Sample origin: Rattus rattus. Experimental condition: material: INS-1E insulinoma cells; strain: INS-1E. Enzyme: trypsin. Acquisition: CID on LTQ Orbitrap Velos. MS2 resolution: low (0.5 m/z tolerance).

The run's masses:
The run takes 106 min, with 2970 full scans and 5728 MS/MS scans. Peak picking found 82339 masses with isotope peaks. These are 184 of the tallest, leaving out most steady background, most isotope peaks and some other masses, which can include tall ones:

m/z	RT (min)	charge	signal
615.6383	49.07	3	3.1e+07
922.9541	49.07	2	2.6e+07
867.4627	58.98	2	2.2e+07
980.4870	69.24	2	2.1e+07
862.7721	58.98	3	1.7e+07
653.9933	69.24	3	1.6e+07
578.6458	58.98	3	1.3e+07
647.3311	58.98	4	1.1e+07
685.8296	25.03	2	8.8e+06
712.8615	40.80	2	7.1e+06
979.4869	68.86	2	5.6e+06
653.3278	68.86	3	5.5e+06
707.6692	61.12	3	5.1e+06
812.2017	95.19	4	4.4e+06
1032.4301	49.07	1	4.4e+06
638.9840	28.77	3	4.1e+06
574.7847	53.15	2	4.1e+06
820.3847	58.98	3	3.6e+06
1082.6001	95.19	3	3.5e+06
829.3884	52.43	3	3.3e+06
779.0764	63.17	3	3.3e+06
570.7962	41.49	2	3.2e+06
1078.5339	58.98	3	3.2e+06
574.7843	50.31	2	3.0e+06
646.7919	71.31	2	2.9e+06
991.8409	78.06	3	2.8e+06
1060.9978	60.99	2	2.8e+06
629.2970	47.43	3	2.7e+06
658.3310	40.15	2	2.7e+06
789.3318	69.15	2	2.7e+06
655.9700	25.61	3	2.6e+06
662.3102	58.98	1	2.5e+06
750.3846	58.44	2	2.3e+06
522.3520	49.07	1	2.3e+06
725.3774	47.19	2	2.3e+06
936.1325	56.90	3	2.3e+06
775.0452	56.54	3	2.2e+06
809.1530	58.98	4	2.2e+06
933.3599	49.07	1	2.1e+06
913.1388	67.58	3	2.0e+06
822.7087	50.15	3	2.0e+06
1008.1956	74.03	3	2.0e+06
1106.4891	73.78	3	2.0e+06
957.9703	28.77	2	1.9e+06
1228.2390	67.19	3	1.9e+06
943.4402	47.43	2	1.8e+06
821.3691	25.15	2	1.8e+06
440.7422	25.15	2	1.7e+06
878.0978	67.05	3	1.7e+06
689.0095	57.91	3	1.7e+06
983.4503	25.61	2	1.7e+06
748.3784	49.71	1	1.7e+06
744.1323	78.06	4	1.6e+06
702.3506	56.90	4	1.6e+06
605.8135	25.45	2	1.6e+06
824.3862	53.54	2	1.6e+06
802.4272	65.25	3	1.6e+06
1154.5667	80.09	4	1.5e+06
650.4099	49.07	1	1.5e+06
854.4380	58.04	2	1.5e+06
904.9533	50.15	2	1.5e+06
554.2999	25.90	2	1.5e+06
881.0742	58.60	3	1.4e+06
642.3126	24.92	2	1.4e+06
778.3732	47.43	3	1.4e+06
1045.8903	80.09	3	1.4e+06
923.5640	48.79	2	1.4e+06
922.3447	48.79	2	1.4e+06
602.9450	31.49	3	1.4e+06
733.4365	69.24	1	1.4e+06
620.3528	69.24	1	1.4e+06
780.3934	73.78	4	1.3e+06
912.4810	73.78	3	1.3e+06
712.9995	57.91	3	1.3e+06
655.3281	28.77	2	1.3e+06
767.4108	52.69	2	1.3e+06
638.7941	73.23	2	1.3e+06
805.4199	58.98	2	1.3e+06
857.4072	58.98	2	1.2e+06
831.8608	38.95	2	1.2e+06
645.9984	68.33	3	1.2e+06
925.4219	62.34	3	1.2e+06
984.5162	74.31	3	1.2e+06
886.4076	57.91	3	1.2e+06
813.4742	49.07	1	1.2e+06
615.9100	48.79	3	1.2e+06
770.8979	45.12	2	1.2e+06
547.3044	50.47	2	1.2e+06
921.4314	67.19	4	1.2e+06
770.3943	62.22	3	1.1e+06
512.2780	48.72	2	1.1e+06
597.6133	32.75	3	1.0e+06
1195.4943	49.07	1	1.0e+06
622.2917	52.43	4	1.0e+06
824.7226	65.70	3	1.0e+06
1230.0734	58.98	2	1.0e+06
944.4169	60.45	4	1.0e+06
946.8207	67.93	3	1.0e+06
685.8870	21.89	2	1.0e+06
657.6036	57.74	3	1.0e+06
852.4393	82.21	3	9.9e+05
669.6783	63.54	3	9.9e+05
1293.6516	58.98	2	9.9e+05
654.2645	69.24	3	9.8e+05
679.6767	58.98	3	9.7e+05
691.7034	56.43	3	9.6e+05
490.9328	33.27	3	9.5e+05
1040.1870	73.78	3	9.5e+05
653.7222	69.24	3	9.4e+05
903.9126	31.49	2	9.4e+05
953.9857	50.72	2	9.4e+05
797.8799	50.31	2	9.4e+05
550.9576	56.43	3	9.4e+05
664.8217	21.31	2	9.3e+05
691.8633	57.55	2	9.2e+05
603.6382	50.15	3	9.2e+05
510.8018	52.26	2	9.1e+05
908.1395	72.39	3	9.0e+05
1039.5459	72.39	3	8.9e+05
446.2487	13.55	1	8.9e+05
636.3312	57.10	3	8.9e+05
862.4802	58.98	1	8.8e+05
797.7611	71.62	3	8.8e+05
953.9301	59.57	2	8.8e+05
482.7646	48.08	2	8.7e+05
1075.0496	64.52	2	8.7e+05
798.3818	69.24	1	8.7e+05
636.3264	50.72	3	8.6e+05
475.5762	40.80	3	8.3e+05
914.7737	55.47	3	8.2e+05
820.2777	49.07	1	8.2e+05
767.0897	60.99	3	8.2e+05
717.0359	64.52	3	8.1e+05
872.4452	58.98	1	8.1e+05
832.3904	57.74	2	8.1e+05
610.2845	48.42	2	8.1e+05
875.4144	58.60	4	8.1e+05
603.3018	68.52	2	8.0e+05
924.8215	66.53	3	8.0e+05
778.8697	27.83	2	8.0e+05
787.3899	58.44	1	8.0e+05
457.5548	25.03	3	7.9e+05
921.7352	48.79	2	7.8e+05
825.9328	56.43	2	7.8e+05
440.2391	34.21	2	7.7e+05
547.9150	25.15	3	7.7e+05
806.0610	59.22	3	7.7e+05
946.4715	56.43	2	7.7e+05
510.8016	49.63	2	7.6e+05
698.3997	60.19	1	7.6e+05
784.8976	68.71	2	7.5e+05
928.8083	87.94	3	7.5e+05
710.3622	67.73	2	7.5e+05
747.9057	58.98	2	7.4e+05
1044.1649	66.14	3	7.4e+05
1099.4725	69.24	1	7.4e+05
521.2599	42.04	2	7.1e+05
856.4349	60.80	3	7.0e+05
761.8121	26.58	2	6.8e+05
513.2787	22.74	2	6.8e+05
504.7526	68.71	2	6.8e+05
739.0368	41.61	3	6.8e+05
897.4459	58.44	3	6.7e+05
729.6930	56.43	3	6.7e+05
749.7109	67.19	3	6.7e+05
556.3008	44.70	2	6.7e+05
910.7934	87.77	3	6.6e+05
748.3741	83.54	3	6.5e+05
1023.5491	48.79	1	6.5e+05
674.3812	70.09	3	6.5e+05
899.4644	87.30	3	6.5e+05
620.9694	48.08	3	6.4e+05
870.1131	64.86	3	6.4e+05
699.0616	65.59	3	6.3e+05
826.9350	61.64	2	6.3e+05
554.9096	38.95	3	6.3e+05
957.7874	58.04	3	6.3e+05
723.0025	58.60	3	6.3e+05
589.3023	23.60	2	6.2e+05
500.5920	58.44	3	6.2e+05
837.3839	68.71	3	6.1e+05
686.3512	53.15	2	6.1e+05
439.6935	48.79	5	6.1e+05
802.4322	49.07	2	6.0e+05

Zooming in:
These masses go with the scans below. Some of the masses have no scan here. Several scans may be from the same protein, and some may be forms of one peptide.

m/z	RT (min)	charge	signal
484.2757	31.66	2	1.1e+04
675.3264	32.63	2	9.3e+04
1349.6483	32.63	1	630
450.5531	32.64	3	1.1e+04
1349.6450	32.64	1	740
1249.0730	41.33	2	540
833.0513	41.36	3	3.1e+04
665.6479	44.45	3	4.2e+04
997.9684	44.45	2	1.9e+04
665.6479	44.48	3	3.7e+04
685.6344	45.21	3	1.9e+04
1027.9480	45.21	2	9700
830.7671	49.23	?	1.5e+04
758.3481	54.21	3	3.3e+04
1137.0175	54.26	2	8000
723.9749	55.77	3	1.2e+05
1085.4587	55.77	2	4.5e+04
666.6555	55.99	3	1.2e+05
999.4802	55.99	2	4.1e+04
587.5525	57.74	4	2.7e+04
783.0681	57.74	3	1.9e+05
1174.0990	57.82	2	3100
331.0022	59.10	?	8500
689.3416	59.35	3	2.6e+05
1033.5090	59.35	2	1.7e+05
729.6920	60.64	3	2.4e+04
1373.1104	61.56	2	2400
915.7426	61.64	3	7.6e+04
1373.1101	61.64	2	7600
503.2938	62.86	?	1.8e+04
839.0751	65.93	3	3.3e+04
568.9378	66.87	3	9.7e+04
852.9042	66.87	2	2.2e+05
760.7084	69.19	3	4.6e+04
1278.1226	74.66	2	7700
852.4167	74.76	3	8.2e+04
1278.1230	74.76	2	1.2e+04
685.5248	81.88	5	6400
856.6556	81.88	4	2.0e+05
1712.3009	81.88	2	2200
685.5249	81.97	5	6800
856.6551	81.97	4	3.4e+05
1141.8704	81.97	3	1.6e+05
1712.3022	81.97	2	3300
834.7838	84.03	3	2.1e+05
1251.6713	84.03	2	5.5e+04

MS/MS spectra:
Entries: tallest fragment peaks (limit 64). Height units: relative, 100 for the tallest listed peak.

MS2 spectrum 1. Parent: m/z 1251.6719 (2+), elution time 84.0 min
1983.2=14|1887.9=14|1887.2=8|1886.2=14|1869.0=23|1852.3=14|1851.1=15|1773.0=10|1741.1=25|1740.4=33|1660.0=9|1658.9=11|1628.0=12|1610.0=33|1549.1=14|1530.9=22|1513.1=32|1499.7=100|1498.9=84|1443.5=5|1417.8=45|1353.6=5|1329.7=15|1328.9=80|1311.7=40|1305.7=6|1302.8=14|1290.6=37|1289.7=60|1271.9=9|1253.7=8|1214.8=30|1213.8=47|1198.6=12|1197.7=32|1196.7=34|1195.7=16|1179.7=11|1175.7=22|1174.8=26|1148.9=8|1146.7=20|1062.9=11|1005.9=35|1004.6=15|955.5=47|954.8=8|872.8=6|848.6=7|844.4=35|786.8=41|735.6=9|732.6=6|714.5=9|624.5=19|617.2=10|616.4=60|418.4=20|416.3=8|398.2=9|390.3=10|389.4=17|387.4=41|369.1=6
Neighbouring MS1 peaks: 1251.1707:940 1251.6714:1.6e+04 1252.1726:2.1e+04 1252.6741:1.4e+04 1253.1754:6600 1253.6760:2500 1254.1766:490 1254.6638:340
Candidate: (itraq8)-LSEELQGLDQLQLDNDVLR (secure, 99%)
Protein: Upstream stimulatory factor 1 (Usf1, Q5HZX6, Rattus norvegicus)
Peaks accounted for: 387.4 y3+ | 616.4 y5+ | 844.4 y7+ | 1213.8 y10+ | 1328.9 y11+ | 1498.9 y13+ | 1869.0 y16+ | 418.4 b1+ | 1004.6 b6+ | 1174.8 b8+ | 1289.7 b9+ | 1417.8 b10+ | 1530.9 b11+ | 1658.9 b12+ | 955.5 y8-NH3+ | 1195.7 y10-H2O+ | 1196.7 y10-NH3+ | 1311.7 y11-NH3+ | 1851.1 y16-H2O+ | 1983.2 b15-H2O+ | 735.6 a4+ | 848.6 a5+ | 1146.7 a8+ | 617.2 y5+ isotope | 1175.7 b8+ isotope | 1214.8 y10+ isotope | 1290.6 b9+ isotope | 1329.7 y11+ isotope | 1660.0 b12+ isotope | 1852.3 y16-H2O+ isotope

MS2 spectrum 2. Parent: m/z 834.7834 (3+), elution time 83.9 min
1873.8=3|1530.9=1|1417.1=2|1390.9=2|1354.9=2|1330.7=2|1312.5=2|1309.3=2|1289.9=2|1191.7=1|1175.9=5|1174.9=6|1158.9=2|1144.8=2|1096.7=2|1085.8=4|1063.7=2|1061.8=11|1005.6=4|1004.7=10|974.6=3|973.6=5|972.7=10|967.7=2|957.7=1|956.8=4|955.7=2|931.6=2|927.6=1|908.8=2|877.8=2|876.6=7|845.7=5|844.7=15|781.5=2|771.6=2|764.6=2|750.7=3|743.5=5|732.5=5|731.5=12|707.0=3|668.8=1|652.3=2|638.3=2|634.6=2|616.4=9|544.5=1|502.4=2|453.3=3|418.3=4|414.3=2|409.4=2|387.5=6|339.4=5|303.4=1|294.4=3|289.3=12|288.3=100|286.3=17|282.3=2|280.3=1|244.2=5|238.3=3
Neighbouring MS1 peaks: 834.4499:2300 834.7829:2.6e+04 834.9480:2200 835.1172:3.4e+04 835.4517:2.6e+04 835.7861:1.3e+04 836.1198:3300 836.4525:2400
Same neutral mass as scan 1, in a different charge state and at about the same time. Recurring here: that scan's b1+, b6+, b8+, b9+, b11+, y3+, y5+ and y7+.
Candidate: (itraq8)-LSEELQGLDQLQLDNDVLR (secure, 99%)
Protein: Upstream stimulatory factor 1 (Usf1, Q5HZX6, Rattus norvegicus)
Peaks accounted for: 288.3 y2+ | 387.5 y3+ | 616.4 y5+ | 731.5 y6+ | 844.7 y7+ | 972.7 y8+ | 1085.8 y9+ | 418.3 b1+ | 634.6 b3+ | 876.6 b5+ | 1004.7 b6+ | 1061.8 b7+ | 1174.9 b8+ | 1289.9 b9+ | 1530.9 b11+ | 955.7 y8-NH3+ | 732.5 y6+ isotope | 845.7 y7+ isotope | 877.8 b5+ isotope | 973.6 y8+ isotope | 1005.6 b6+ isotope | 1175.9 b8+ isotope

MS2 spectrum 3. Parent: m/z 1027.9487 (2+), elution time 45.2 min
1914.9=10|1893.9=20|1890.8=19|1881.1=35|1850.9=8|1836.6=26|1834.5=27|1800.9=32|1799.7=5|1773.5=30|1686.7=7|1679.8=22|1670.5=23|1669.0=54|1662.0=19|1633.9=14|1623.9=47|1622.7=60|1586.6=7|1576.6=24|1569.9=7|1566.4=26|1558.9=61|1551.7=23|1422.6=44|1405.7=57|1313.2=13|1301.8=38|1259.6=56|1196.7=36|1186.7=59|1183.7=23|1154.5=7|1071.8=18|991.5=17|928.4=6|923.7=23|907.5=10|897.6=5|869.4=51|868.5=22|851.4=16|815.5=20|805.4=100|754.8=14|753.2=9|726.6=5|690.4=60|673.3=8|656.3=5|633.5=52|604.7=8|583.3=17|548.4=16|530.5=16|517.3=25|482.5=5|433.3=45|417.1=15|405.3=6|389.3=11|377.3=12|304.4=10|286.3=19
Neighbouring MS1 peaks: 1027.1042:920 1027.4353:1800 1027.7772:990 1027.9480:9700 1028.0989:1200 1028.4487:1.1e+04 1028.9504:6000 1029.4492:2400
Candidate: (itraq8)-QAEYFQDDM(ox)TESDR (secure, 99%)
Protein: DDB1- and CUL4-associated factor 11 (Dcaf11, Q5M9G8, Rattus norvegicus)
Peaks accounted for: 377.3 y3+ | 869.4 y7+ | 1259.6 y10+ | 1422.6 y11+ | 1551.7 y12+ | 1622.7 y13+ | 433.3 b1+ | 633.5 b3+ | 1071.8 b6+ | 1186.7 b7+ | 1301.8 b8+ | 851.4 y7-H2O+ | 405.3 a1+

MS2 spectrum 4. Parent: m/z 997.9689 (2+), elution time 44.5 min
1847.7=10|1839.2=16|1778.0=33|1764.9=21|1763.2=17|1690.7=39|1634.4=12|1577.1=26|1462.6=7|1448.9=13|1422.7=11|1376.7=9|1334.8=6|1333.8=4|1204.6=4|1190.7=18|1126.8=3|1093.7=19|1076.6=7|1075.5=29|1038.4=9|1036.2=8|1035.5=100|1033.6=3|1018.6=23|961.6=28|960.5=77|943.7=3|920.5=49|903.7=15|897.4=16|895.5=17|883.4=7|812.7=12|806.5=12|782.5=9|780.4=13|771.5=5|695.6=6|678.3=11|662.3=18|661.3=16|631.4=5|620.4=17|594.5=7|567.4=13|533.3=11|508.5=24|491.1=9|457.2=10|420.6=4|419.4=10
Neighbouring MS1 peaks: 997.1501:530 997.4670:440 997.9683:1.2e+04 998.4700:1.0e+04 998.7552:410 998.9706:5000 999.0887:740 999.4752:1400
Candidate: (itraq8)-GGGGSGQDN(deam)GLEGLGSDGR (secure, 98%)
Protein: U1 small nuclear ribonucleoprotein 70 kDa (Snrnp70, F7FIU1, Rattus norvegicus)
Peaks accounted for: 661.3 y7+ | 960.5 y10+ | 1075.5 y11+ | 1190.7 y12+ | 1462.6 y15+ | 419.4 b2+ | 533.3 b4+ | 620.4 b5+ | 920.5 b8+ | 1035.5 b9+ | 1334.8 b12+ | 420.6 b2+ isotope | 961.6 y10+ isotope | 1076.6 y11+ isotope

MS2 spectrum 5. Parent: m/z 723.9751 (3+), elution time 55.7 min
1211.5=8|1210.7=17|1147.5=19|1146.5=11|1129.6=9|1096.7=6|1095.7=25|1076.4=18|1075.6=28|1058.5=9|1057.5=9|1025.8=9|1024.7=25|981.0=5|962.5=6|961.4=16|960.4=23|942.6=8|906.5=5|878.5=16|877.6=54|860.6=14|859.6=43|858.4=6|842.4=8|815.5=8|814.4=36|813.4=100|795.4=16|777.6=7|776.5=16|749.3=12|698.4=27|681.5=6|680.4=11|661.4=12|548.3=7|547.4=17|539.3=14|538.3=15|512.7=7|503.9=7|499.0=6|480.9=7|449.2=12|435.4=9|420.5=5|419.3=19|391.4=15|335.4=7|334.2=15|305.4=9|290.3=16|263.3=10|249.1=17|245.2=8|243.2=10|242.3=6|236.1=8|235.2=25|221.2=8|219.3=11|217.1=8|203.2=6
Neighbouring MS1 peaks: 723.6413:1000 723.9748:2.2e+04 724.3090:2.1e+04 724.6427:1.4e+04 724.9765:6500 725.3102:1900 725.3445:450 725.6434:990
Candidate: (itraq8)-NQNDTFADFDC(cam)M(ox)TDR (secure, 99%)
Protein: Family with sequence similarity 135, member A (Fam135a, A0A8I5ZQV8, Rattus norvegicus)
Peaks accounted for: 290.3 y2+ | 538.3 y4+ | 698.4 y5+ | 813.4 y6+ | 960.4 y7+ | 480.9 y7++ | 1075.6 y8+ | 1146.5 y9+ | 419.3 b1+ | 547.4 b2+ | 661.4 b3+ | 776.5 b4+ | 877.6 b5+ | 1024.7 b6+ | 1095.7 b7+ | 1210.7 b8+ | 680.4 y5-H2O+ | 795.4 y6-H2O+ | 1058.5 y8-NH3+ | 859.6 b5-H2O+ | 391.4 y3+ or a1+ | 420.5 b1+ isotope | 681.5 y5-H2O+ isotope | 777.6 b4+ isotope | 814.4 y6+ isotope | 860.6 b5-H2O+ isotope | 878.5 b5+ isotope | 961.4 y7+ isotope | 1025.8 b6+ isotope | 1076.4 y8+ isotope | 1096.7 b7+ isotope | 1211.5 b8+ isotope

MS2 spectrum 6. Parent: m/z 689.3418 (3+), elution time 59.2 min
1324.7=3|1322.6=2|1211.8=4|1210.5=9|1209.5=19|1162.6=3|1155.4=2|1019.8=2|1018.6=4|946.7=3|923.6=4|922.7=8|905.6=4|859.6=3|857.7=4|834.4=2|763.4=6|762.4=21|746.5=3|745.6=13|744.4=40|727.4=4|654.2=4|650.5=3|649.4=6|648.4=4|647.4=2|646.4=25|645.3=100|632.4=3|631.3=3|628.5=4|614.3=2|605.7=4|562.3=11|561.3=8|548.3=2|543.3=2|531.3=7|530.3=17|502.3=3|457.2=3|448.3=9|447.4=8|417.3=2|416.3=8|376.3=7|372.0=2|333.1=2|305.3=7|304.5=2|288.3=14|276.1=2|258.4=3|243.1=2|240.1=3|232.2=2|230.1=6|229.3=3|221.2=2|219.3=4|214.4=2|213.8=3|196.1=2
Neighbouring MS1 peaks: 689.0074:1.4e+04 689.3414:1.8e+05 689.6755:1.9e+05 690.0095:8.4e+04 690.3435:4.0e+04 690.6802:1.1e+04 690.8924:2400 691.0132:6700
Candidate: (itraq8)-AADSIC(cam)DGDLVDNQIR (secure, 99%)
Protein: Replication factor C subunit 1 (Rfc1, A6JDF1, Rattus norvegicus)
Peaks accounted for: 288.3 y2+ | 416.3 y3+ | 530.3 y4+ | 645.3 y5+ | 744.4 y6+ | 376.3 b1+ | 447.4 b2+ | 562.3 b3+ | 649.4 b4+ | 762.4 b5+ | 922.7 b6+ | 1209.5 b9+ | 1322.6 b10+ | 946.7 b15++ | 727.4 y6-NH3+ | 631.3 b4-H2O+ | 417.3 y3+ isotope | 531.3 y4+ isotope | 646.4 y5+ isotope | 650.5 b4+ isotope | 745.6 y6+ isotope | 763.4 b5+ isotope | 923.6 b6+ isotope | 1210.5 b9+ isotope

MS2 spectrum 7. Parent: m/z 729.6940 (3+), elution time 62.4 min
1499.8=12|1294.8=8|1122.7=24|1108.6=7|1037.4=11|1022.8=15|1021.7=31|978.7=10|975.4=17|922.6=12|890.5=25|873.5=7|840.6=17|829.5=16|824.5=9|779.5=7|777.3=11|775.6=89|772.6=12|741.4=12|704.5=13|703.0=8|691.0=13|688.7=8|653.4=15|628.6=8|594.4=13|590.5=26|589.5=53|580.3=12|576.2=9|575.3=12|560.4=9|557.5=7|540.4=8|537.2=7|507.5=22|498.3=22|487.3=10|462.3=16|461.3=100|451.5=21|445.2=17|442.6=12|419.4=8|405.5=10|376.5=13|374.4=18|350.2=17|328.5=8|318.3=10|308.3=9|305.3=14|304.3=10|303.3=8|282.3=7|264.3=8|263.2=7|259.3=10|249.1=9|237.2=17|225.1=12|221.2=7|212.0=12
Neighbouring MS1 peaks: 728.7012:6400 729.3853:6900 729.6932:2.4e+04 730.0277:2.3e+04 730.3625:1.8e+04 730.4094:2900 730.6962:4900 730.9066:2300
Candidate: (itraq8)-N(deam)GVQAM(ox)VEFDSVQSAQR (probable, 90%); alternatively (itraq8)-NGVQ(deam)AM(ox)VEFDSVQSAQR (outside chance, 10%)
The doubt is over which residue is modified.
Protein: Heterogeneous nuclear ribonucleoprotein L (Hnrnpl, F1LQ48, Rattus norvegicus)
Peaks accounted for (first sequence): 303.3 y2+ | 374.4 y3+ | 461.3 y4+ | 589.5 y5+ | 688.7 y6+ | 890.5 y8+ | 704.5 b4+ | 922.6 b6+ | 1021.7 b7+ | 1499.8 b11+ | 873.5 y8-NH3+ | 741.4 b11-H2O++ | 775.6 y7+ or b5+ | 462.3 y4+ isotope | 590.5 y5+ isotope | 1022.8 b7+ isotope

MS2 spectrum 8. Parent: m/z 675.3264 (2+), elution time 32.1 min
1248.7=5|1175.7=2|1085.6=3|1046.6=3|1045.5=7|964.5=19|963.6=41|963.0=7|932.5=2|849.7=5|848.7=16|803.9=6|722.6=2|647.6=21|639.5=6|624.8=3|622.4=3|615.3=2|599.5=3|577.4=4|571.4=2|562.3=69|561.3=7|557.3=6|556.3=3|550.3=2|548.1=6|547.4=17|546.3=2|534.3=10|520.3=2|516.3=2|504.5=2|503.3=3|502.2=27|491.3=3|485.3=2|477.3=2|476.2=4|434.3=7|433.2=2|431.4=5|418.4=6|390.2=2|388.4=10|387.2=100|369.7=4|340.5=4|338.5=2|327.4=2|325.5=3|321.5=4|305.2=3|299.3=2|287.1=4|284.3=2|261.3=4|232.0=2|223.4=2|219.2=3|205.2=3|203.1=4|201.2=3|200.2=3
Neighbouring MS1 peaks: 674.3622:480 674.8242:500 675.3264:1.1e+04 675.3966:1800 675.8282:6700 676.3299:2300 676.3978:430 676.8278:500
Candidate: (itraq8)-LEGEDDPDR (probable, 90%)
Protein: Chromogranin-A (Chga, P10354, Rattus norvegicus)
Peaks accounted for: 387.2 y3+ | 502.2 y4+ | 418.4 b1+ | 547.4 b2+ | 848.7 b5+ | 963.6 b6+ | 1175.7 b8+ | 388.4 y3+ isotope | 503.3 y4+ isotope | 849.7 b5+ isotope | 964.5 b6+ isotope

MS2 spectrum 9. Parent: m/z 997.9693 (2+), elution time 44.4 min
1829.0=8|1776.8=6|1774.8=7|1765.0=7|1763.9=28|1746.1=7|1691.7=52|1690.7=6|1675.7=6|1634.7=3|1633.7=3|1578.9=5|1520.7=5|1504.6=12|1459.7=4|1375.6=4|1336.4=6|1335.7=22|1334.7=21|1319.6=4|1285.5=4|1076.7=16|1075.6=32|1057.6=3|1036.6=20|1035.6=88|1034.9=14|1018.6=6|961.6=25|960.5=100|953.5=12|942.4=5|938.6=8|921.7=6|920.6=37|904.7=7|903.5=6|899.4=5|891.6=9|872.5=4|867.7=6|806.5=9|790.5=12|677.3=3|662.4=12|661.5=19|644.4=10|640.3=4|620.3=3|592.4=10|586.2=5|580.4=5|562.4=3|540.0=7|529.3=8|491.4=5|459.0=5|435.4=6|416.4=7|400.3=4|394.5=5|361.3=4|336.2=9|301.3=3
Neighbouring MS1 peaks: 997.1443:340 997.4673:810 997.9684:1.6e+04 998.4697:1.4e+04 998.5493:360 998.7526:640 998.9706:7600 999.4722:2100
Same precursor as scan 4 and at about the same time. The peaks in common include that scan's b5+, b8+, b9+, b12+, y7+, y10+ and y11+.
Candidate: (itraq8)-GGGGSGQDN(deam)GLEGLGSDGR (secure, 99%)
Protein: U1 small nuclear ribonucleoprotein 70 kDa (Snrnp70, F7FIU1, Rattus norvegicus)
Peaks accounted for: 491.4 y5+ | 661.5 y7+ | 790.5 y8+ | 960.5 y10+ | 1075.6 y11+ | 1375.6 y14+ | 1633.7 y18+ | 620.3 b5+ | 677.3 b6+ | 920.6 b8+ | 1035.6 b9+ | 1334.7 b12+ | 1504.6 b14+ | 1763.9 b17+ | 416.4 y4-H2O+ | 644.4 y7-NH3+ | 1057.6 y11-H2O+ | 529.3 y11-H2O++ | 1018.6 b9-NH3+ | 592.4 a5+ | 921.7 b8+ isotope | 961.6 y10+ isotope | 1036.6 b9+ isotope | 1076.7 y11+ isotope | 1335.7 b12+ isotope | 1634.7 y18+ isotope | 1765.0 b17+ isotope

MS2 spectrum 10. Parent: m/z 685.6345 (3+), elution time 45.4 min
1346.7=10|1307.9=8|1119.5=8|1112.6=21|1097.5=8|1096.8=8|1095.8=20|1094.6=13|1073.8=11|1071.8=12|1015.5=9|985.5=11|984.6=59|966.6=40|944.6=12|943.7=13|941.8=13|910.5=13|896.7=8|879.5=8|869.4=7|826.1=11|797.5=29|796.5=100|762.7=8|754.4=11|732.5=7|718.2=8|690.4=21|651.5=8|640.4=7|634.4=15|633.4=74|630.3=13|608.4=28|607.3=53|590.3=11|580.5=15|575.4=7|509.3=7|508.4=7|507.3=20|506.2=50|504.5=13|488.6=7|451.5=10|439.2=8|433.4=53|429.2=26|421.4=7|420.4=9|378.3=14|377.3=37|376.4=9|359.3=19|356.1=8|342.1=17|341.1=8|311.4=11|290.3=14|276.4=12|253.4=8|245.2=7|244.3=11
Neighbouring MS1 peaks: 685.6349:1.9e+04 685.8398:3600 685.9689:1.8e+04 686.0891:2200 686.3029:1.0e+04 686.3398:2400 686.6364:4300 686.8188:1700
Same neutral mass as scan 3, at another charge and at about the same time. Shared peaks include that scan's b1+, b3+, b6+, y3+ and y7+.
Candidate: (itraq8)-QAEYFQDDM(ox)TESDR (secure, 99%)
Protein: DDB1- and CUL4-associated factor 11 (Dcaf11, Q5M9G8, Rattus norvegicus)
Peaks accounted for: 290.3 y2+ | 377.3 y3+ | 506.2 y4+ | 607.3 y5+ | 754.4 y6+ | 869.4 y7+ | 984.6 y8+ | 1112.6 y9+ | 630.3 y10++ | 433.4 b1+ | 504.5 b2+ | 633.4 b3+ | 796.5 b4+ | 943.7 b5+ | 1071.8 b6+ | 651.5 b8++ | 359.3 y3-H2O+ | 590.3 y5-NH3+ | 507.3 y4+ isotope | 608.4 y5+ isotope | 634.4 b3+ isotope | 797.5 b4+ isotope | 985.5 y8+ isotope

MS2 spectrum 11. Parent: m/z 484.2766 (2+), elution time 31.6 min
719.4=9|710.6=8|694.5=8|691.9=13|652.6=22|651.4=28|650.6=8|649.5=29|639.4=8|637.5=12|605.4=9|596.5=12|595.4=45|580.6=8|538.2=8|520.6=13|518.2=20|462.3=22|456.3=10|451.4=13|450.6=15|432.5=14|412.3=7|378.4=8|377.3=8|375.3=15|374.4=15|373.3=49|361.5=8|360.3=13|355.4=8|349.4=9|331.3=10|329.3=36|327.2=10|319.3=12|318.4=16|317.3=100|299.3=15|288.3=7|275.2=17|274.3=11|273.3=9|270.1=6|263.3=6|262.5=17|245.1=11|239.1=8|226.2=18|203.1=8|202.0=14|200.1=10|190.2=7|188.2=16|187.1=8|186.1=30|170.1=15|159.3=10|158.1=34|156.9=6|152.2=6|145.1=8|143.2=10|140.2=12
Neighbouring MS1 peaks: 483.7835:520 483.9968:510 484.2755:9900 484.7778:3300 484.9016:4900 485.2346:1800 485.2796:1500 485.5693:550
Candidate: unassigned

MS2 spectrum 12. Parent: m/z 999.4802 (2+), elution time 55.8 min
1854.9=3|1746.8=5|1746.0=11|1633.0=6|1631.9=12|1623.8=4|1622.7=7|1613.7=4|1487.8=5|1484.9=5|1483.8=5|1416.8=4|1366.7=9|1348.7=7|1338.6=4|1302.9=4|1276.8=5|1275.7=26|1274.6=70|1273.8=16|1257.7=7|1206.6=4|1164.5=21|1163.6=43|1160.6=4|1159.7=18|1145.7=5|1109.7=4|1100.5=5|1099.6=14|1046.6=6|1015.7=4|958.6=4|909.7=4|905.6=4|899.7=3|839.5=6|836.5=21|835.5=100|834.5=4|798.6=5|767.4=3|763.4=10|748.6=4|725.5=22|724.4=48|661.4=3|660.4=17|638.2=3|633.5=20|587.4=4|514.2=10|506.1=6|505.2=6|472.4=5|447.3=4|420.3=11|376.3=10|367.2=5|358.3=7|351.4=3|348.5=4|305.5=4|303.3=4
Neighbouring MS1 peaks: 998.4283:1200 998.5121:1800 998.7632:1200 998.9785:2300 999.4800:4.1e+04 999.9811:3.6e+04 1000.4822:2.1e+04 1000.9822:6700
Candidate: (itraq8)-AAADSDPNLDPLM(ox)NPH (secure, 98%)
Protein: Zinc finger protein-like 1 (Zfpl1, A6HZD4, Rattus norvegicus)
Peaks accounted for: 367.2 y3+ | 514.2 y4+ | 724.4 y6+ | 839.5 y7+ | 1163.6 y10+ | 1622.7 y15+ | 376.3 b1+ | 447.3 b2+ | 633.5 b4+ | 835.5 b6+ | 1046.6 b8+ | 1159.7 b9+ | 1274.6 b10+ | 1631.9 b13+ | 1746.0 b14+ | 1145.7 y10-H2O+ | 1348.7 y12-NH3+ | 767.4 y14-H2O++ | 1257.7 b10-NH3+ | 725.5 y6+ isotope | 836.5 b6+ isotope | 1160.6 b9+ isotope | 1164.5 y10+ isotope | 1275.7 b10+ isotope | 1623.8 y15+ isotope | 1633.0 b13+ isotope

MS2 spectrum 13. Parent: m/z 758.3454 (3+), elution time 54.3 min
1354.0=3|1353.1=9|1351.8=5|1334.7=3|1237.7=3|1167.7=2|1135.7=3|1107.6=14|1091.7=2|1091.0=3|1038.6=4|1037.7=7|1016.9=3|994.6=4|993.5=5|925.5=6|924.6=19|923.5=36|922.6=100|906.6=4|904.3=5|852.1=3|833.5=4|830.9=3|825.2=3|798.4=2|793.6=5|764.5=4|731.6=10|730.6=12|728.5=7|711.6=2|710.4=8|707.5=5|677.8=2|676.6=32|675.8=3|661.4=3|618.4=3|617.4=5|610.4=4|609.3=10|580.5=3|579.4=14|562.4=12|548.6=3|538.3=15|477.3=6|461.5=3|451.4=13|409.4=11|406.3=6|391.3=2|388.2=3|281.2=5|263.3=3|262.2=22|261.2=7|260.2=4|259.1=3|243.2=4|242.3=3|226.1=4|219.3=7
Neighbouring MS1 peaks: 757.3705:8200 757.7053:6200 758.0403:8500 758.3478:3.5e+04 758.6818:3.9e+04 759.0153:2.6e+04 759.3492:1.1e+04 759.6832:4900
Candidate: (itraq8)-TADDGC(cam)LENAPDTAEFSR (secure, 99%)
Protein: Neuroendocrine protein 7B2 (Scg5, P27682, Rattus norvegicus)
Peaks accounted for: 262.2 y2+ | 409.4 y3+ | 538.3 y4+ | 609.3 y5+ | 710.4 y6+ | 922.6 y8+ | 993.5 y9+ | 1107.6 y10+ | 406.3 b1+ | 477.3 b2+ | 707.5 b4+ | 764.5 b5+ | 1037.7 b7+ | 1351.8 b10+ | 676.6 b10++ | 391.3 y3-H2O+ | 610.4 y5+ isotope | 711.6 y6+ isotope | 923.5 y8+ isotope | 994.6 y9+ isotope | 1038.6 b7+ isotope

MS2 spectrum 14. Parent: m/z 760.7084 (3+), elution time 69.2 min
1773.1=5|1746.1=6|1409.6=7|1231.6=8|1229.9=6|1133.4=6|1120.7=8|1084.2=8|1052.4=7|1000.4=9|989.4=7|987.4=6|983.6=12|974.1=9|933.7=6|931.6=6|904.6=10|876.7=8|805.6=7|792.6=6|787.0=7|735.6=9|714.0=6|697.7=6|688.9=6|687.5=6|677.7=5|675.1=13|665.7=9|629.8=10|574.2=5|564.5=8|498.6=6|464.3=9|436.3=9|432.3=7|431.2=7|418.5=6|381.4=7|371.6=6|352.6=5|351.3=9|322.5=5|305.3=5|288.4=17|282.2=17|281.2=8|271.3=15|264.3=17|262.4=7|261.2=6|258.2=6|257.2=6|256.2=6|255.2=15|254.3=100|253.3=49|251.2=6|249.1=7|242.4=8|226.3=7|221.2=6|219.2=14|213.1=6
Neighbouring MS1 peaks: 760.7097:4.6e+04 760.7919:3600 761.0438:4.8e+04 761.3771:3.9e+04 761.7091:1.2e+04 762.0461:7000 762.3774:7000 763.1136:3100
Candidate: none found

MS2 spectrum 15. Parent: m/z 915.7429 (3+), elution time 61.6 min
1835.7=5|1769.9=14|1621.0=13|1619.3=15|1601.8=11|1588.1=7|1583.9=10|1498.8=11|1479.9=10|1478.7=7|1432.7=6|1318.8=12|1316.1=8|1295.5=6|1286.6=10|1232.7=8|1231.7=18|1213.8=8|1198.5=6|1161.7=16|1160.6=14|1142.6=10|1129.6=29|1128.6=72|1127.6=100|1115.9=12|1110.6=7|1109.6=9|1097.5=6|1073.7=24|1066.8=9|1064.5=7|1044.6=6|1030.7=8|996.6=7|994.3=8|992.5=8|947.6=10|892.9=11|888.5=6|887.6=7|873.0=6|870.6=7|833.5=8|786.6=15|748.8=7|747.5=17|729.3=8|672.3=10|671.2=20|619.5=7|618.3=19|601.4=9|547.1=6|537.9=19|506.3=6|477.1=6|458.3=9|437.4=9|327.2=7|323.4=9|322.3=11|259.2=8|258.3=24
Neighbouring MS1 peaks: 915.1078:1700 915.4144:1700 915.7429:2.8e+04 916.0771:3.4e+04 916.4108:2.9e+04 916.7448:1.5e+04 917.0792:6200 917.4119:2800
Candidate: (itraq8)-TVIEYYSASNGEPDEDAYDM(ox)R (secure, 99%)
Protein: N-alpha-acetyltransferase 20 (Naa20, F7FBG0, Rattus norvegicus)
Peaks accounted for: 322.3 y2+ | 437.4 y3+ | 671.2 y5+ | 786.6 y6+ | 458.3 y7++ | 1030.7 y8+ | 1127.6 y9+ | 1835.7 y16+ | 618.3 b3+ | 747.5 b4+ | 1160.6 b7+ | 1231.7 b8+ | 1318.8 b9+ | 1432.7 b10+ | 1109.6 y9-H2O+ | 1295.5 y11-H2O+ | 748.8 y13-H2O++ | 1161.7 y20-H2O++ | 1142.6 b7-H2O+ | 1213.8 b8-H2O+ | 1601.8 b12-NH3+ | 1073.7 b6+ or b17++ | 619.5 b3+ isotope | 672.3 y5+ isotope | 1110.6 y9-H2O+ isotope | 1128.6 y9+ isotope | 1232.7 b8+ isotope

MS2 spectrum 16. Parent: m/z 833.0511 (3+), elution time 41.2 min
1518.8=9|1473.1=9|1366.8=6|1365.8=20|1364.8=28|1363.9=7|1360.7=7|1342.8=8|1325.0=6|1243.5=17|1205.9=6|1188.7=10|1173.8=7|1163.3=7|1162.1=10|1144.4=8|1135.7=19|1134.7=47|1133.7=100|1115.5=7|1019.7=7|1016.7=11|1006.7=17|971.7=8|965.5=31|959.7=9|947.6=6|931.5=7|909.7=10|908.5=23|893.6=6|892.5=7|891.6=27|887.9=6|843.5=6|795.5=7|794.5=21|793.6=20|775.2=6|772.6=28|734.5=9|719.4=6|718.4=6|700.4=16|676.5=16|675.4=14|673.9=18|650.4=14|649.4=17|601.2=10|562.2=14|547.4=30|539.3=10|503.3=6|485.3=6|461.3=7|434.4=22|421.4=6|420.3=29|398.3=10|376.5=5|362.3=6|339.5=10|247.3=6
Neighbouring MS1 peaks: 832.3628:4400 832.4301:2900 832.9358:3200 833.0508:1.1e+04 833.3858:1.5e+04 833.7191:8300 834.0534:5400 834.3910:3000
Candidate: (itraq8)-EIQSEDEGTAPAGDGSSC(cam)NIR (secure, 99%)
Protein: HEXIM P-TEFb complex subunit 2 (Hexim2, A6HJQ2, Rattus norvegicus)
Peaks accounted for: 562.2 y4+ | 649.4 y5+ | 793.6 y7+ | 908.5 y8+ | 965.5 y9+ | 1133.7 y11+ | 434.4 b1+ | 547.4 b2+ | 675.4 b3+ | 891.6 b5+ | 1006.7 b6+ | 1364.8 b10+ | 1162.1 b20++ | 718.4 y6-H2O+ | 719.4 y6-NH3+ | 947.6 y9-H2O+ | 959.7 b17-H2O++ | 734.5 a4+ | 892.5 b5+ isotope | 1134.7 y11+ isotope | 1365.8 b10+ isotope

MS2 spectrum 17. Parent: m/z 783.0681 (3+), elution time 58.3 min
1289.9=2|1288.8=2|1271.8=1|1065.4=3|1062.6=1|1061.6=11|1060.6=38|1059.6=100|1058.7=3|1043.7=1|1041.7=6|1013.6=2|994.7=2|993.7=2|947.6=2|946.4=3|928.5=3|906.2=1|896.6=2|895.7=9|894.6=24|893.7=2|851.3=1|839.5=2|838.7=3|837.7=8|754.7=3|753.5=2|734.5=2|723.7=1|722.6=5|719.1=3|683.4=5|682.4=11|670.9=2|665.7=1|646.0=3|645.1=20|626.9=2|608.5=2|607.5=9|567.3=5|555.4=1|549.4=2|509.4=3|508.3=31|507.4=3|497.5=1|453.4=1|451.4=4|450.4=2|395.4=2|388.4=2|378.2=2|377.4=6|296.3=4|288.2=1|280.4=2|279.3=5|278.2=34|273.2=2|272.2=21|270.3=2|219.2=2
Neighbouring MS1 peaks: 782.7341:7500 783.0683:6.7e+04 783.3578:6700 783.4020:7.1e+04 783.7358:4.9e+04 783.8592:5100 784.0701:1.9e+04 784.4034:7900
Candidate: (itraq8)-DYM(ox)DTLPPTVGDDVGK(itraq8) (secure, 99%)
Protein: Cleavage and polyadenylation specificity factor subunit 6 (Cpsf6, A6IGS9, Rattus norvegicus)
Peaks accounted for: 451.4 y1+ | 508.3 y2+ | 607.5 y3+ | 722.6 y4+ | 837.7 y5+ | 894.6 y6+ | 1288.8 y10+ | 645.1 y10++ | 946.4 b5+ | 1059.6 b6+ | 928.5 b5-H2O+ | 509.4 y2+ isotope | 608.5 y3+ isotope | 723.7 y4+ isotope | 838.7 y5+ isotope | 895.7 y6+ isotope | 947.6 b5+ isotope | 1060.6 b6+ isotope

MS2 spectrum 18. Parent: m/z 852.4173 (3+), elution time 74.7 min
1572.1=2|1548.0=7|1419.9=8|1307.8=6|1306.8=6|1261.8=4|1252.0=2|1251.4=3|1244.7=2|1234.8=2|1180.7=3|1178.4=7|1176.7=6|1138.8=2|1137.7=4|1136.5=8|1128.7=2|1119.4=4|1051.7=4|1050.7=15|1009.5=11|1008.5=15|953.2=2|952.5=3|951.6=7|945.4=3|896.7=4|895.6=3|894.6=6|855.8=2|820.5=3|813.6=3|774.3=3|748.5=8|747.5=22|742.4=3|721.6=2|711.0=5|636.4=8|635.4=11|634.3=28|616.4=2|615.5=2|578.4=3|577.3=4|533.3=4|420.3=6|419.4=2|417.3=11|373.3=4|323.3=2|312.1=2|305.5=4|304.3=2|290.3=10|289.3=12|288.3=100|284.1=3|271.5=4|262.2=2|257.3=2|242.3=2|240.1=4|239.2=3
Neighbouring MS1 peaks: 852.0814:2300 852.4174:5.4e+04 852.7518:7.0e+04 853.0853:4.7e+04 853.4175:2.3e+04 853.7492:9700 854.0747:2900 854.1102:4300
Candidate: (itraq8)-DLTSDDVQQLQNM(ox)LGC(cam)ELR (secure, 99%)
Protein: cGMP-dependent 3',5'-cyclic phosphodiesterase (Pde2a, Q01062, Rattus norvegicus)
Peaks accounted for: 288.3 y2+ | 417.3 y3+ | 577.3 y4+ | 747.5 y6+ | 894.6 y7+ | 1008.5 y8+ | 1136.5 y9+ | 420.3 b1+ | 533.3 b2+ | 721.6 b4+ | 951.6 b6+ | 1050.7 b7+ | 1306.8 b9+ | 1419.9 b10+ | 1548.0 b11+ | 634.3 y5+ or b3+ | 748.5 y6+ isotope | 895.6 y7+ isotope | 952.5 b6+ isotope | 1009.5 y8+ isotope | 1051.7 b7+ isotope | 1137.7 y9+ isotope | 1307.8 b9+ isotope

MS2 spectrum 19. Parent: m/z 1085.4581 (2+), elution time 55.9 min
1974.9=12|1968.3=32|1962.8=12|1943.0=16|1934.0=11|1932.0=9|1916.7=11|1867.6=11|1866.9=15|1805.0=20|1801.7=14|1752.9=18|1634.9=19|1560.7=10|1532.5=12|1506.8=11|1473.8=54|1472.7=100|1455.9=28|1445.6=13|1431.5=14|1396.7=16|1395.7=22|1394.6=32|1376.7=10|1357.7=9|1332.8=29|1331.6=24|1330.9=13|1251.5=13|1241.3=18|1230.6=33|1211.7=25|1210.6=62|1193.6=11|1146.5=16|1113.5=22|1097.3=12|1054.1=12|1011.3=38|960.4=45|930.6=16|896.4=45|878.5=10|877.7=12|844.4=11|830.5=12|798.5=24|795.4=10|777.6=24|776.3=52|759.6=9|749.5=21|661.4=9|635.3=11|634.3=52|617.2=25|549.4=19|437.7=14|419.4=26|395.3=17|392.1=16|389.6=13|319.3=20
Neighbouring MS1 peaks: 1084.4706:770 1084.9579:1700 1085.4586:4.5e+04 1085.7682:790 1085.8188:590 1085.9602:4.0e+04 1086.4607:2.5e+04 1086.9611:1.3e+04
Same neutral mass as scan 5, at another charge and at about the same time. Recurring here: scan 5's b1+, b3+, b4+, b8+, y7+ and y9+.
Candidate: (itraq8)-NQNDTFADFDC(cam)M(ox)TDR (secure, 99%)
Protein: Family with sequence similarity 135, member A (Fam135a, A0A8I5ZQV8, Rattus norvegicus)
Peaks accounted for: 960.4 y7+ | 1146.5 y9+ | 1394.6 y11+ | 419.4 b1+ | 661.4 b3+ | 776.3 b4+ | 1210.6 b8+ | 1357.7 b9+ | 1472.7 b10+ | 1193.6 b8-NH3+ | 1211.7 b8+ isotope | 1395.7 y11+ isotope | 1473.8 b10+ isotope

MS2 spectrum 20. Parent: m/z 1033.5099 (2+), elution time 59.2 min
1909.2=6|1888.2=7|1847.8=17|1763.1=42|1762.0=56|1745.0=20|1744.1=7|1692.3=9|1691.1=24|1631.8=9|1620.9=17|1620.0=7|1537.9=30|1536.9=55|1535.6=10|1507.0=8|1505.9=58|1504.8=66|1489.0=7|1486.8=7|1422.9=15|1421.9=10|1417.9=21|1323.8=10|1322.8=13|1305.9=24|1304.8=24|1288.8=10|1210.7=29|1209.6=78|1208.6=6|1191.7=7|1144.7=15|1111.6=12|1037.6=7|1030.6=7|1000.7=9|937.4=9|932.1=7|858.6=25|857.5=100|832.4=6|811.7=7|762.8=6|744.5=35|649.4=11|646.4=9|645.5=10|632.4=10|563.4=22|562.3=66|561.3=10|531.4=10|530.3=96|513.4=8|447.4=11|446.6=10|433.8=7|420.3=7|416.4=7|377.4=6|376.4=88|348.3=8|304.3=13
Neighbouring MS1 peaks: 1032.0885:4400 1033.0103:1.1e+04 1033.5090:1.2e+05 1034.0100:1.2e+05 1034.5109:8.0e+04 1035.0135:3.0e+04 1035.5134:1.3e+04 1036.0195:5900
The same neutral mass as scan 6, at another charge and at about the same time. The peaks in common include scan 6's b4+, b5+, b9+, b10+, y3+, y4+, y5+ and y6+.
Candidate: (itraq8)-AADSIC(cam)DGDLVDNQIR (secure, 99%)
Protein: Replication factor C subunit 1 (Rfc1, A6JDF1, Rattus norvegicus)
Peaks accounted for: 416.4 y3+ | 530.3 y4+ | 645.5 y5+ | 744.5 y6+ | 857.5 y7+ | 1144.7 y10+ | 1304.8 y11+ | 1417.9 y12+ | 1504.8 y13+ | 1620.0 y14+ | 1691.1 y15+ | 376.4 b1+ | 447.4 b2+ | 562.3 b3+ | 649.4 b4+ | 762.8 b5+ | 1037.6 b7+ | 1209.6 b9+ | 1322.8 b10+ | 1421.9 b11+ | 1536.9 b12+ | 513.4 y4-NH3+ | 1486.8 y13-H2O+ | 1191.7 b9-H2O+ | 1762.0 b14-NH3+ | 348.3 a1+ | 377.4 b1+ isotope | 531.4 y4+ isotope | 563.4 b3+ isotope | 858.6 y7+ isotope | 1210.7 b9+ isotope | 1305.9 y11+ isotope | 1323.8 b10+ isotope | 1505.9 y13+ isotope | 1537.9 b12+ isotope | 1763.1 b14-NH3+ isotope

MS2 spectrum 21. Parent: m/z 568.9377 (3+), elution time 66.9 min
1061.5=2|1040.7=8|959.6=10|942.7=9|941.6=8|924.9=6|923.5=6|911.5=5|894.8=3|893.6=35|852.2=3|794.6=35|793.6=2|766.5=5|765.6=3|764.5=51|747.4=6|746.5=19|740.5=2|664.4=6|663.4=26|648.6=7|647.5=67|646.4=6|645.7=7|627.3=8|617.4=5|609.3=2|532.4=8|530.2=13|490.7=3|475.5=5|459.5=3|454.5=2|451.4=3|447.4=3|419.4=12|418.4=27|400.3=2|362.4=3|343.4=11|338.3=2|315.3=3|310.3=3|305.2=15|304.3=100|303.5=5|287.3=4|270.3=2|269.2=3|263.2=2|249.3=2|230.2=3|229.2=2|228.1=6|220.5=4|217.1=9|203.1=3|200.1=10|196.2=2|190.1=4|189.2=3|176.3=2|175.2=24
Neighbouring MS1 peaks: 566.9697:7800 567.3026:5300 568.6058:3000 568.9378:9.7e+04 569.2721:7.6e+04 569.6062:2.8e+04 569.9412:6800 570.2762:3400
Candidate: (itraq8)-LGGDFFTDEDER (secure, 99%)
Protein: cGMP-dependent 3',5'-cyclic phosphodiesterase (Pde2a, Q01062, Rattus norvegicus)
Peaks accounted for: 175.2 y1+ | 304.3 y2+ | 663.4 y5+ | 764.5 y6+ | 911.5 y7+ | 418.4 b1+ | 475.5 b2+ | 532.4 b3+ | 647.5 b4+ | 794.6 b5+ | 941.6 b6+ | 287.3 y2-NH3+ | 646.4 y5-NH3+ | 530.2 y8++ or y4-H2O+ | 648.6 b4+ isotope | 664.4 y5+ isotope | 765.6 y6+ isotope

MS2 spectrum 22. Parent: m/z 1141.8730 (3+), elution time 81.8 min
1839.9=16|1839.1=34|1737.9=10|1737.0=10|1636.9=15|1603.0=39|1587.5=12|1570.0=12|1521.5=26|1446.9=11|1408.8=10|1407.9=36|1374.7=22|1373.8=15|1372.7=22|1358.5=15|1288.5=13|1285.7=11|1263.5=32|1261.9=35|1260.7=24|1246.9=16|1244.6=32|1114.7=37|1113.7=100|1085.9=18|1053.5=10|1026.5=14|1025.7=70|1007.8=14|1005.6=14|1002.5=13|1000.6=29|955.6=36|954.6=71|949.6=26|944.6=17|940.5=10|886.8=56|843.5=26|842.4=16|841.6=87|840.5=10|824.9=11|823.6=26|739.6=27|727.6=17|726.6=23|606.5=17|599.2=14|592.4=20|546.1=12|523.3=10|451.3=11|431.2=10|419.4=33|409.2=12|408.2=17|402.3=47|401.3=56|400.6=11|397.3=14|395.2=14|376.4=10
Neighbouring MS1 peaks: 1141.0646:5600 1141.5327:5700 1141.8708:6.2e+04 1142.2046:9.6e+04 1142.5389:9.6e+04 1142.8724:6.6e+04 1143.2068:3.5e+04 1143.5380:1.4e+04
Candidate: (itraq8)-ATDFFGGIFM(ox)NNTTDVEM(ox)AAIDC(cam)DK(itraq8) (secure, 99%)
Protein: SEC24 homolog D, COPII coat complex component (ENSRNOG00000070921, A0A8I6AII2, Rattus norvegicus)
Peaks accounted for: 451.3 y1+ | 726.6 y3+ | 841.6 y4+ | 954.6 y5+ | 1025.7 y6+ | 1372.7 y9+ | 376.4 b1+ | 592.4 b3+ | 739.6 b4+ | 886.8 b5+ | 1000.6 b7+ | 1113.7 b8+ | 1260.7 b9+ | 1407.9 b10+ | 1737.0 b13+ | 823.6 y4-H2O+ | 955.6 y5+ isotope | 1114.7 b8+ isotope | 1373.8 y9+ isotope | 1408.8 b10+ isotope | 1737.9 b13+ isotope

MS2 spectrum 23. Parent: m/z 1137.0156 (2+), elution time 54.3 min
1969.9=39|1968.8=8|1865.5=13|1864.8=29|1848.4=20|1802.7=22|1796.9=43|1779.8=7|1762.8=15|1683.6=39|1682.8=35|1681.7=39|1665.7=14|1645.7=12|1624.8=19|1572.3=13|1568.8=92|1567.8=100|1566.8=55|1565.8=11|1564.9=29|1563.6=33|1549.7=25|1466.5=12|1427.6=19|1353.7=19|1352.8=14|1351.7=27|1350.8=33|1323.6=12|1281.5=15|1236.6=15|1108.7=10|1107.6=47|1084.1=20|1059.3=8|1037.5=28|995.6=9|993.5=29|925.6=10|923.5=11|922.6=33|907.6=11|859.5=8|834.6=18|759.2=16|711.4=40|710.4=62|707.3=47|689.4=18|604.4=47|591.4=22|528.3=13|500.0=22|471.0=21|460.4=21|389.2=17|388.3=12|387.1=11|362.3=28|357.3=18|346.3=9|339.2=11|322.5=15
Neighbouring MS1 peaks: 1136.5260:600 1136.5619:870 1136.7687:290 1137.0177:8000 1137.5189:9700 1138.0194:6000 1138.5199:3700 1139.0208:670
The same neutral mass as scan 13, at another charge and at about the same time. The peaks in common include scan 13's b4+, b7+, b10+, y6+, y8+, y9+ and y10+.
Candidate: (itraq8)-TADDGC(cam)LENAPDTAEFSR (secure, 99%)
Protein: Neuroendocrine protein 7B2 (Scg5, P27682, Rattus norvegicus)
Peaks accounted for: 710.4 y6+ | 922.6 y8+ | 993.5 y9+ | 1107.6 y10+ | 1236.6 y11+ | 1566.8 y14+ | 1681.7 y15+ | 1796.9 y16+ | 707.3 b4+ | 1037.5 b7+ | 1351.7 b10+ | 1563.6 b12+ | 1864.8 b15+ | 591.4 y5-H2O+ | 1549.7 y14-NH3+ | 1779.8 y16-NH3+ | 925.6 y17-H2O++ | 689.4 b4-H2O+ | 1323.6 a10+ | 923.5 y8+ isotope | 1108.7 y10+ isotope | 1352.8 b10+ isotope | 1682.8 y15+ isotope

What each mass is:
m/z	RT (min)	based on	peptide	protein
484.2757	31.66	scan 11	unassigned	-
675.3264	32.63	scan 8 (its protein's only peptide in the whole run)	(itraq8)-LEGEDDPDR	Chga (rests on one peptide)
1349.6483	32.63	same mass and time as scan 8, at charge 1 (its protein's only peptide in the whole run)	(itraq8)-LEGEDDPDR	Chga (rests on one peptide)
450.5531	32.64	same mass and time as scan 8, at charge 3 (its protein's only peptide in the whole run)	(itraq8)-LEGEDDPDR	Chga (rests on one peptide)
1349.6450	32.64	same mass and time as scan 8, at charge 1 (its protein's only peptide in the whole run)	(itraq8)-LEGEDDPDR	Chga (rests on one peptide)
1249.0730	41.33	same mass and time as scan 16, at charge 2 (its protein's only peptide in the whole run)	(itraq8)-EIQSEDEGTAPAGDGSSC(cam)NIR	Hexim2 (rests on one peptide)
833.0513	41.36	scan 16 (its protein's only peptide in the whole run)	(itraq8)-EIQSEDEGTAPAGDGSSC(cam)NIR	Hexim2 (rests on one peptide)
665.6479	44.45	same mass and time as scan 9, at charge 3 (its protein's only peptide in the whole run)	(itraq8)-GGGGSGQDN(deam)GLEGLGSDGR	Snrnp70 (rests on one peptide)
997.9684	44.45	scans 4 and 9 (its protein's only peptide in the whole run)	(itraq8)-GGGGSGQDN(deam)GLEGLGSDGR	Snrnp70 (rests on one peptide)
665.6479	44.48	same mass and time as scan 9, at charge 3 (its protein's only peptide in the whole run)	(itraq8)-GGGGSGQDN(deam)GLEGLGSDGR	Snrnp70 (rests on one peptide)
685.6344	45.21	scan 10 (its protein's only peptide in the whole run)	(itraq8)-QAEYFQDDM(ox)TESDR	Dcaf11 (rests on one peptide)
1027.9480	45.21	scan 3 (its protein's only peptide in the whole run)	(itraq8)-QAEYFQDDM(ox)TESDR	Dcaf11 (rests on one peptide)
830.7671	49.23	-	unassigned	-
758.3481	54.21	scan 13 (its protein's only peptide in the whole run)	(itraq8)-TADDGC(cam)LENAPDTAEFSR	Scg5 (rests on one peptide)
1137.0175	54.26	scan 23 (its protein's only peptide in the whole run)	(itraq8)-TADDGC(cam)LENAPDTAEFSR	Scg5 (rests on one peptide)
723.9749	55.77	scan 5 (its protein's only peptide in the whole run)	(itraq8)-NQNDTFADFDC(cam)M(ox)TDR	Fam135a (rests on one peptide)
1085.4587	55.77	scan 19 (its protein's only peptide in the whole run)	(itraq8)-NQNDTFADFDC(cam)M(ox)TDR	Fam135a (rests on one peptide)
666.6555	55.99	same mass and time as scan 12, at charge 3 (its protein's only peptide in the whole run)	(itraq8)-AAADSDPNLDPLM(ox)NPH	Zfpl1 (rests on one peptide)
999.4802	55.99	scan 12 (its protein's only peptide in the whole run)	(itraq8)-AAADSDPNLDPLM(ox)NPH	Zfpl1 (rests on one peptide)
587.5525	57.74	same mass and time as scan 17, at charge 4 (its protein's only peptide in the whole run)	(itraq8)-DYM(ox)DTLPPTVGDDVGK(itraq8)	Cpsf6 (rests on one peptide)
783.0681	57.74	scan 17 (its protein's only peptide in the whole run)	(itraq8)-DYM(ox)DTLPPTVGDDVGK(itraq8)	Cpsf6 (rests on one peptide)
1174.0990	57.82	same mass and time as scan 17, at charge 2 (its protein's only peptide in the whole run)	(itraq8)-DYM(ox)DTLPPTVGDDVGK(itraq8)	Cpsf6 (rests on one peptide)
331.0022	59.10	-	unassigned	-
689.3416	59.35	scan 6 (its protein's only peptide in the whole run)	(itraq8)-AADSIC(cam)DGDLVDNQIR	Rfc1 (rests on one peptide)
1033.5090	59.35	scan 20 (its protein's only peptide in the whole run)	(itraq8)-AADSIC(cam)DGDLVDNQIR	Rfc1 (rests on one peptide)
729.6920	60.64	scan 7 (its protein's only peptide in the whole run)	(itraq8)-N(deam)GVQAM(ox)VEFDSVQSAQR (site uncertain)	Hnrnpl (rests on one peptide)
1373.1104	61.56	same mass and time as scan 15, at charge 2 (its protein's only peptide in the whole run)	(itraq8)-TVIEYYSASNGEPDEDAYDM(ox)R	Naa20 (rests on one peptide)
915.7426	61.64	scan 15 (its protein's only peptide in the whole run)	(itraq8)-TVIEYYSASNGEPDEDAYDM(ox)R	Naa20 (rests on one peptide)
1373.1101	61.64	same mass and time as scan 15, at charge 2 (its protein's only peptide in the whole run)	(itraq8)-TVIEYYSASNGEPDEDAYDM(ox)R	Naa20 (rests on one peptide)
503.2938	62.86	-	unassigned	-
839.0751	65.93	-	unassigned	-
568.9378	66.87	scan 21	(itraq8)-LGGDFFTDEDER	Pde2a
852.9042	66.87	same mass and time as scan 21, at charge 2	(itraq8)-LGGDFFTDEDER	Pde2a
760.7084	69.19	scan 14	unassigned	-
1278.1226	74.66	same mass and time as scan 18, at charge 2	(itraq8)-DLTSDDVQQLQNM(ox)LGC(cam)ELR	Pde2a
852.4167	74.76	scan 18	(itraq8)-DLTSDDVQQLQNM(ox)LGC(cam)ELR	Pde2a
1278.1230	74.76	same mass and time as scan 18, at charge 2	(itraq8)-DLTSDDVQQLQNM(ox)LGC(cam)ELR	Pde2a
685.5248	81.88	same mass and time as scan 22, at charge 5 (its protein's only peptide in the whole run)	(itraq8)-ATDFFGGIFM(ox)NNTTDVEM(ox)AAIDC(cam)DK(itraq8)	SEC24 homolog D, COPII coat complex component (A0A8I6AII2) (rests on one peptide)
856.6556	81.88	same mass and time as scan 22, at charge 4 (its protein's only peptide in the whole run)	(itraq8)-ATDFFGGIFM(ox)NNTTDVEM(ox)AAIDC(cam)DK(itraq8)	SEC24 homolog D, COPII coat complex component (A0A8I6AII2) (rests on one peptide)
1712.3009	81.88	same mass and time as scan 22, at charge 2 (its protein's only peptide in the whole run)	(itraq8)-ATDFFGGIFM(ox)NNTTDVEM(ox)AAIDC(cam)DK(itraq8)	SEC24 homolog D, COPII coat complex component (A0A8I6AII2) (rests on one peptide)
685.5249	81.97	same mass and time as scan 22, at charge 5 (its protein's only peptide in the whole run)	(itraq8)-ATDFFGGIFM(ox)NNTTDVEM(ox)AAIDC(cam)DK(itraq8)	SEC24 homolog D, COPII coat complex component (A0A8I6AII2) (rests on one peptide)
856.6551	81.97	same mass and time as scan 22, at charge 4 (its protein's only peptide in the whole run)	(itraq8)-ATDFFGGIFM(ox)NNTTDVEM(ox)AAIDC(cam)DK(itraq8)	SEC24 homolog D, COPII coat complex component (A0A8I6AII2) (rests on one peptide)
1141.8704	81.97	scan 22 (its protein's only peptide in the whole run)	(itraq8)-ATDFFGGIFM(ox)NNTTDVEM(ox)AAIDC(cam)DK(itraq8)	SEC24 homolog D, COPII coat complex component (A0A8I6AII2) (rests on one peptide)
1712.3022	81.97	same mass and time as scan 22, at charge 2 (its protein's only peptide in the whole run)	(itraq8)-ATDFFGGIFM(ox)NNTTDVEM(ox)AAIDC(cam)DK(itraq8)	SEC24 homolog D, COPII coat complex component (A0A8I6AII2) (rests on one peptide)
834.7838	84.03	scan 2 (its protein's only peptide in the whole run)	(itraq8)-LSEELQGLDQLQLDNDVLR	Usf1 (rests on one peptide)
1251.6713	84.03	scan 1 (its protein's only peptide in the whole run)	(itraq8)-LSEELQGLDQLQLDNDVLR	Usf1 (rests on one peptide)

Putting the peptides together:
- Scans 18 and 21: 2 peptides of cGMP-dependent 3',5'-cyclic phosphodiesterase (Pde2a, Q01062, Rattus norvegicus). These scans cover residues 298-316 and 341-352 of its 928 residues.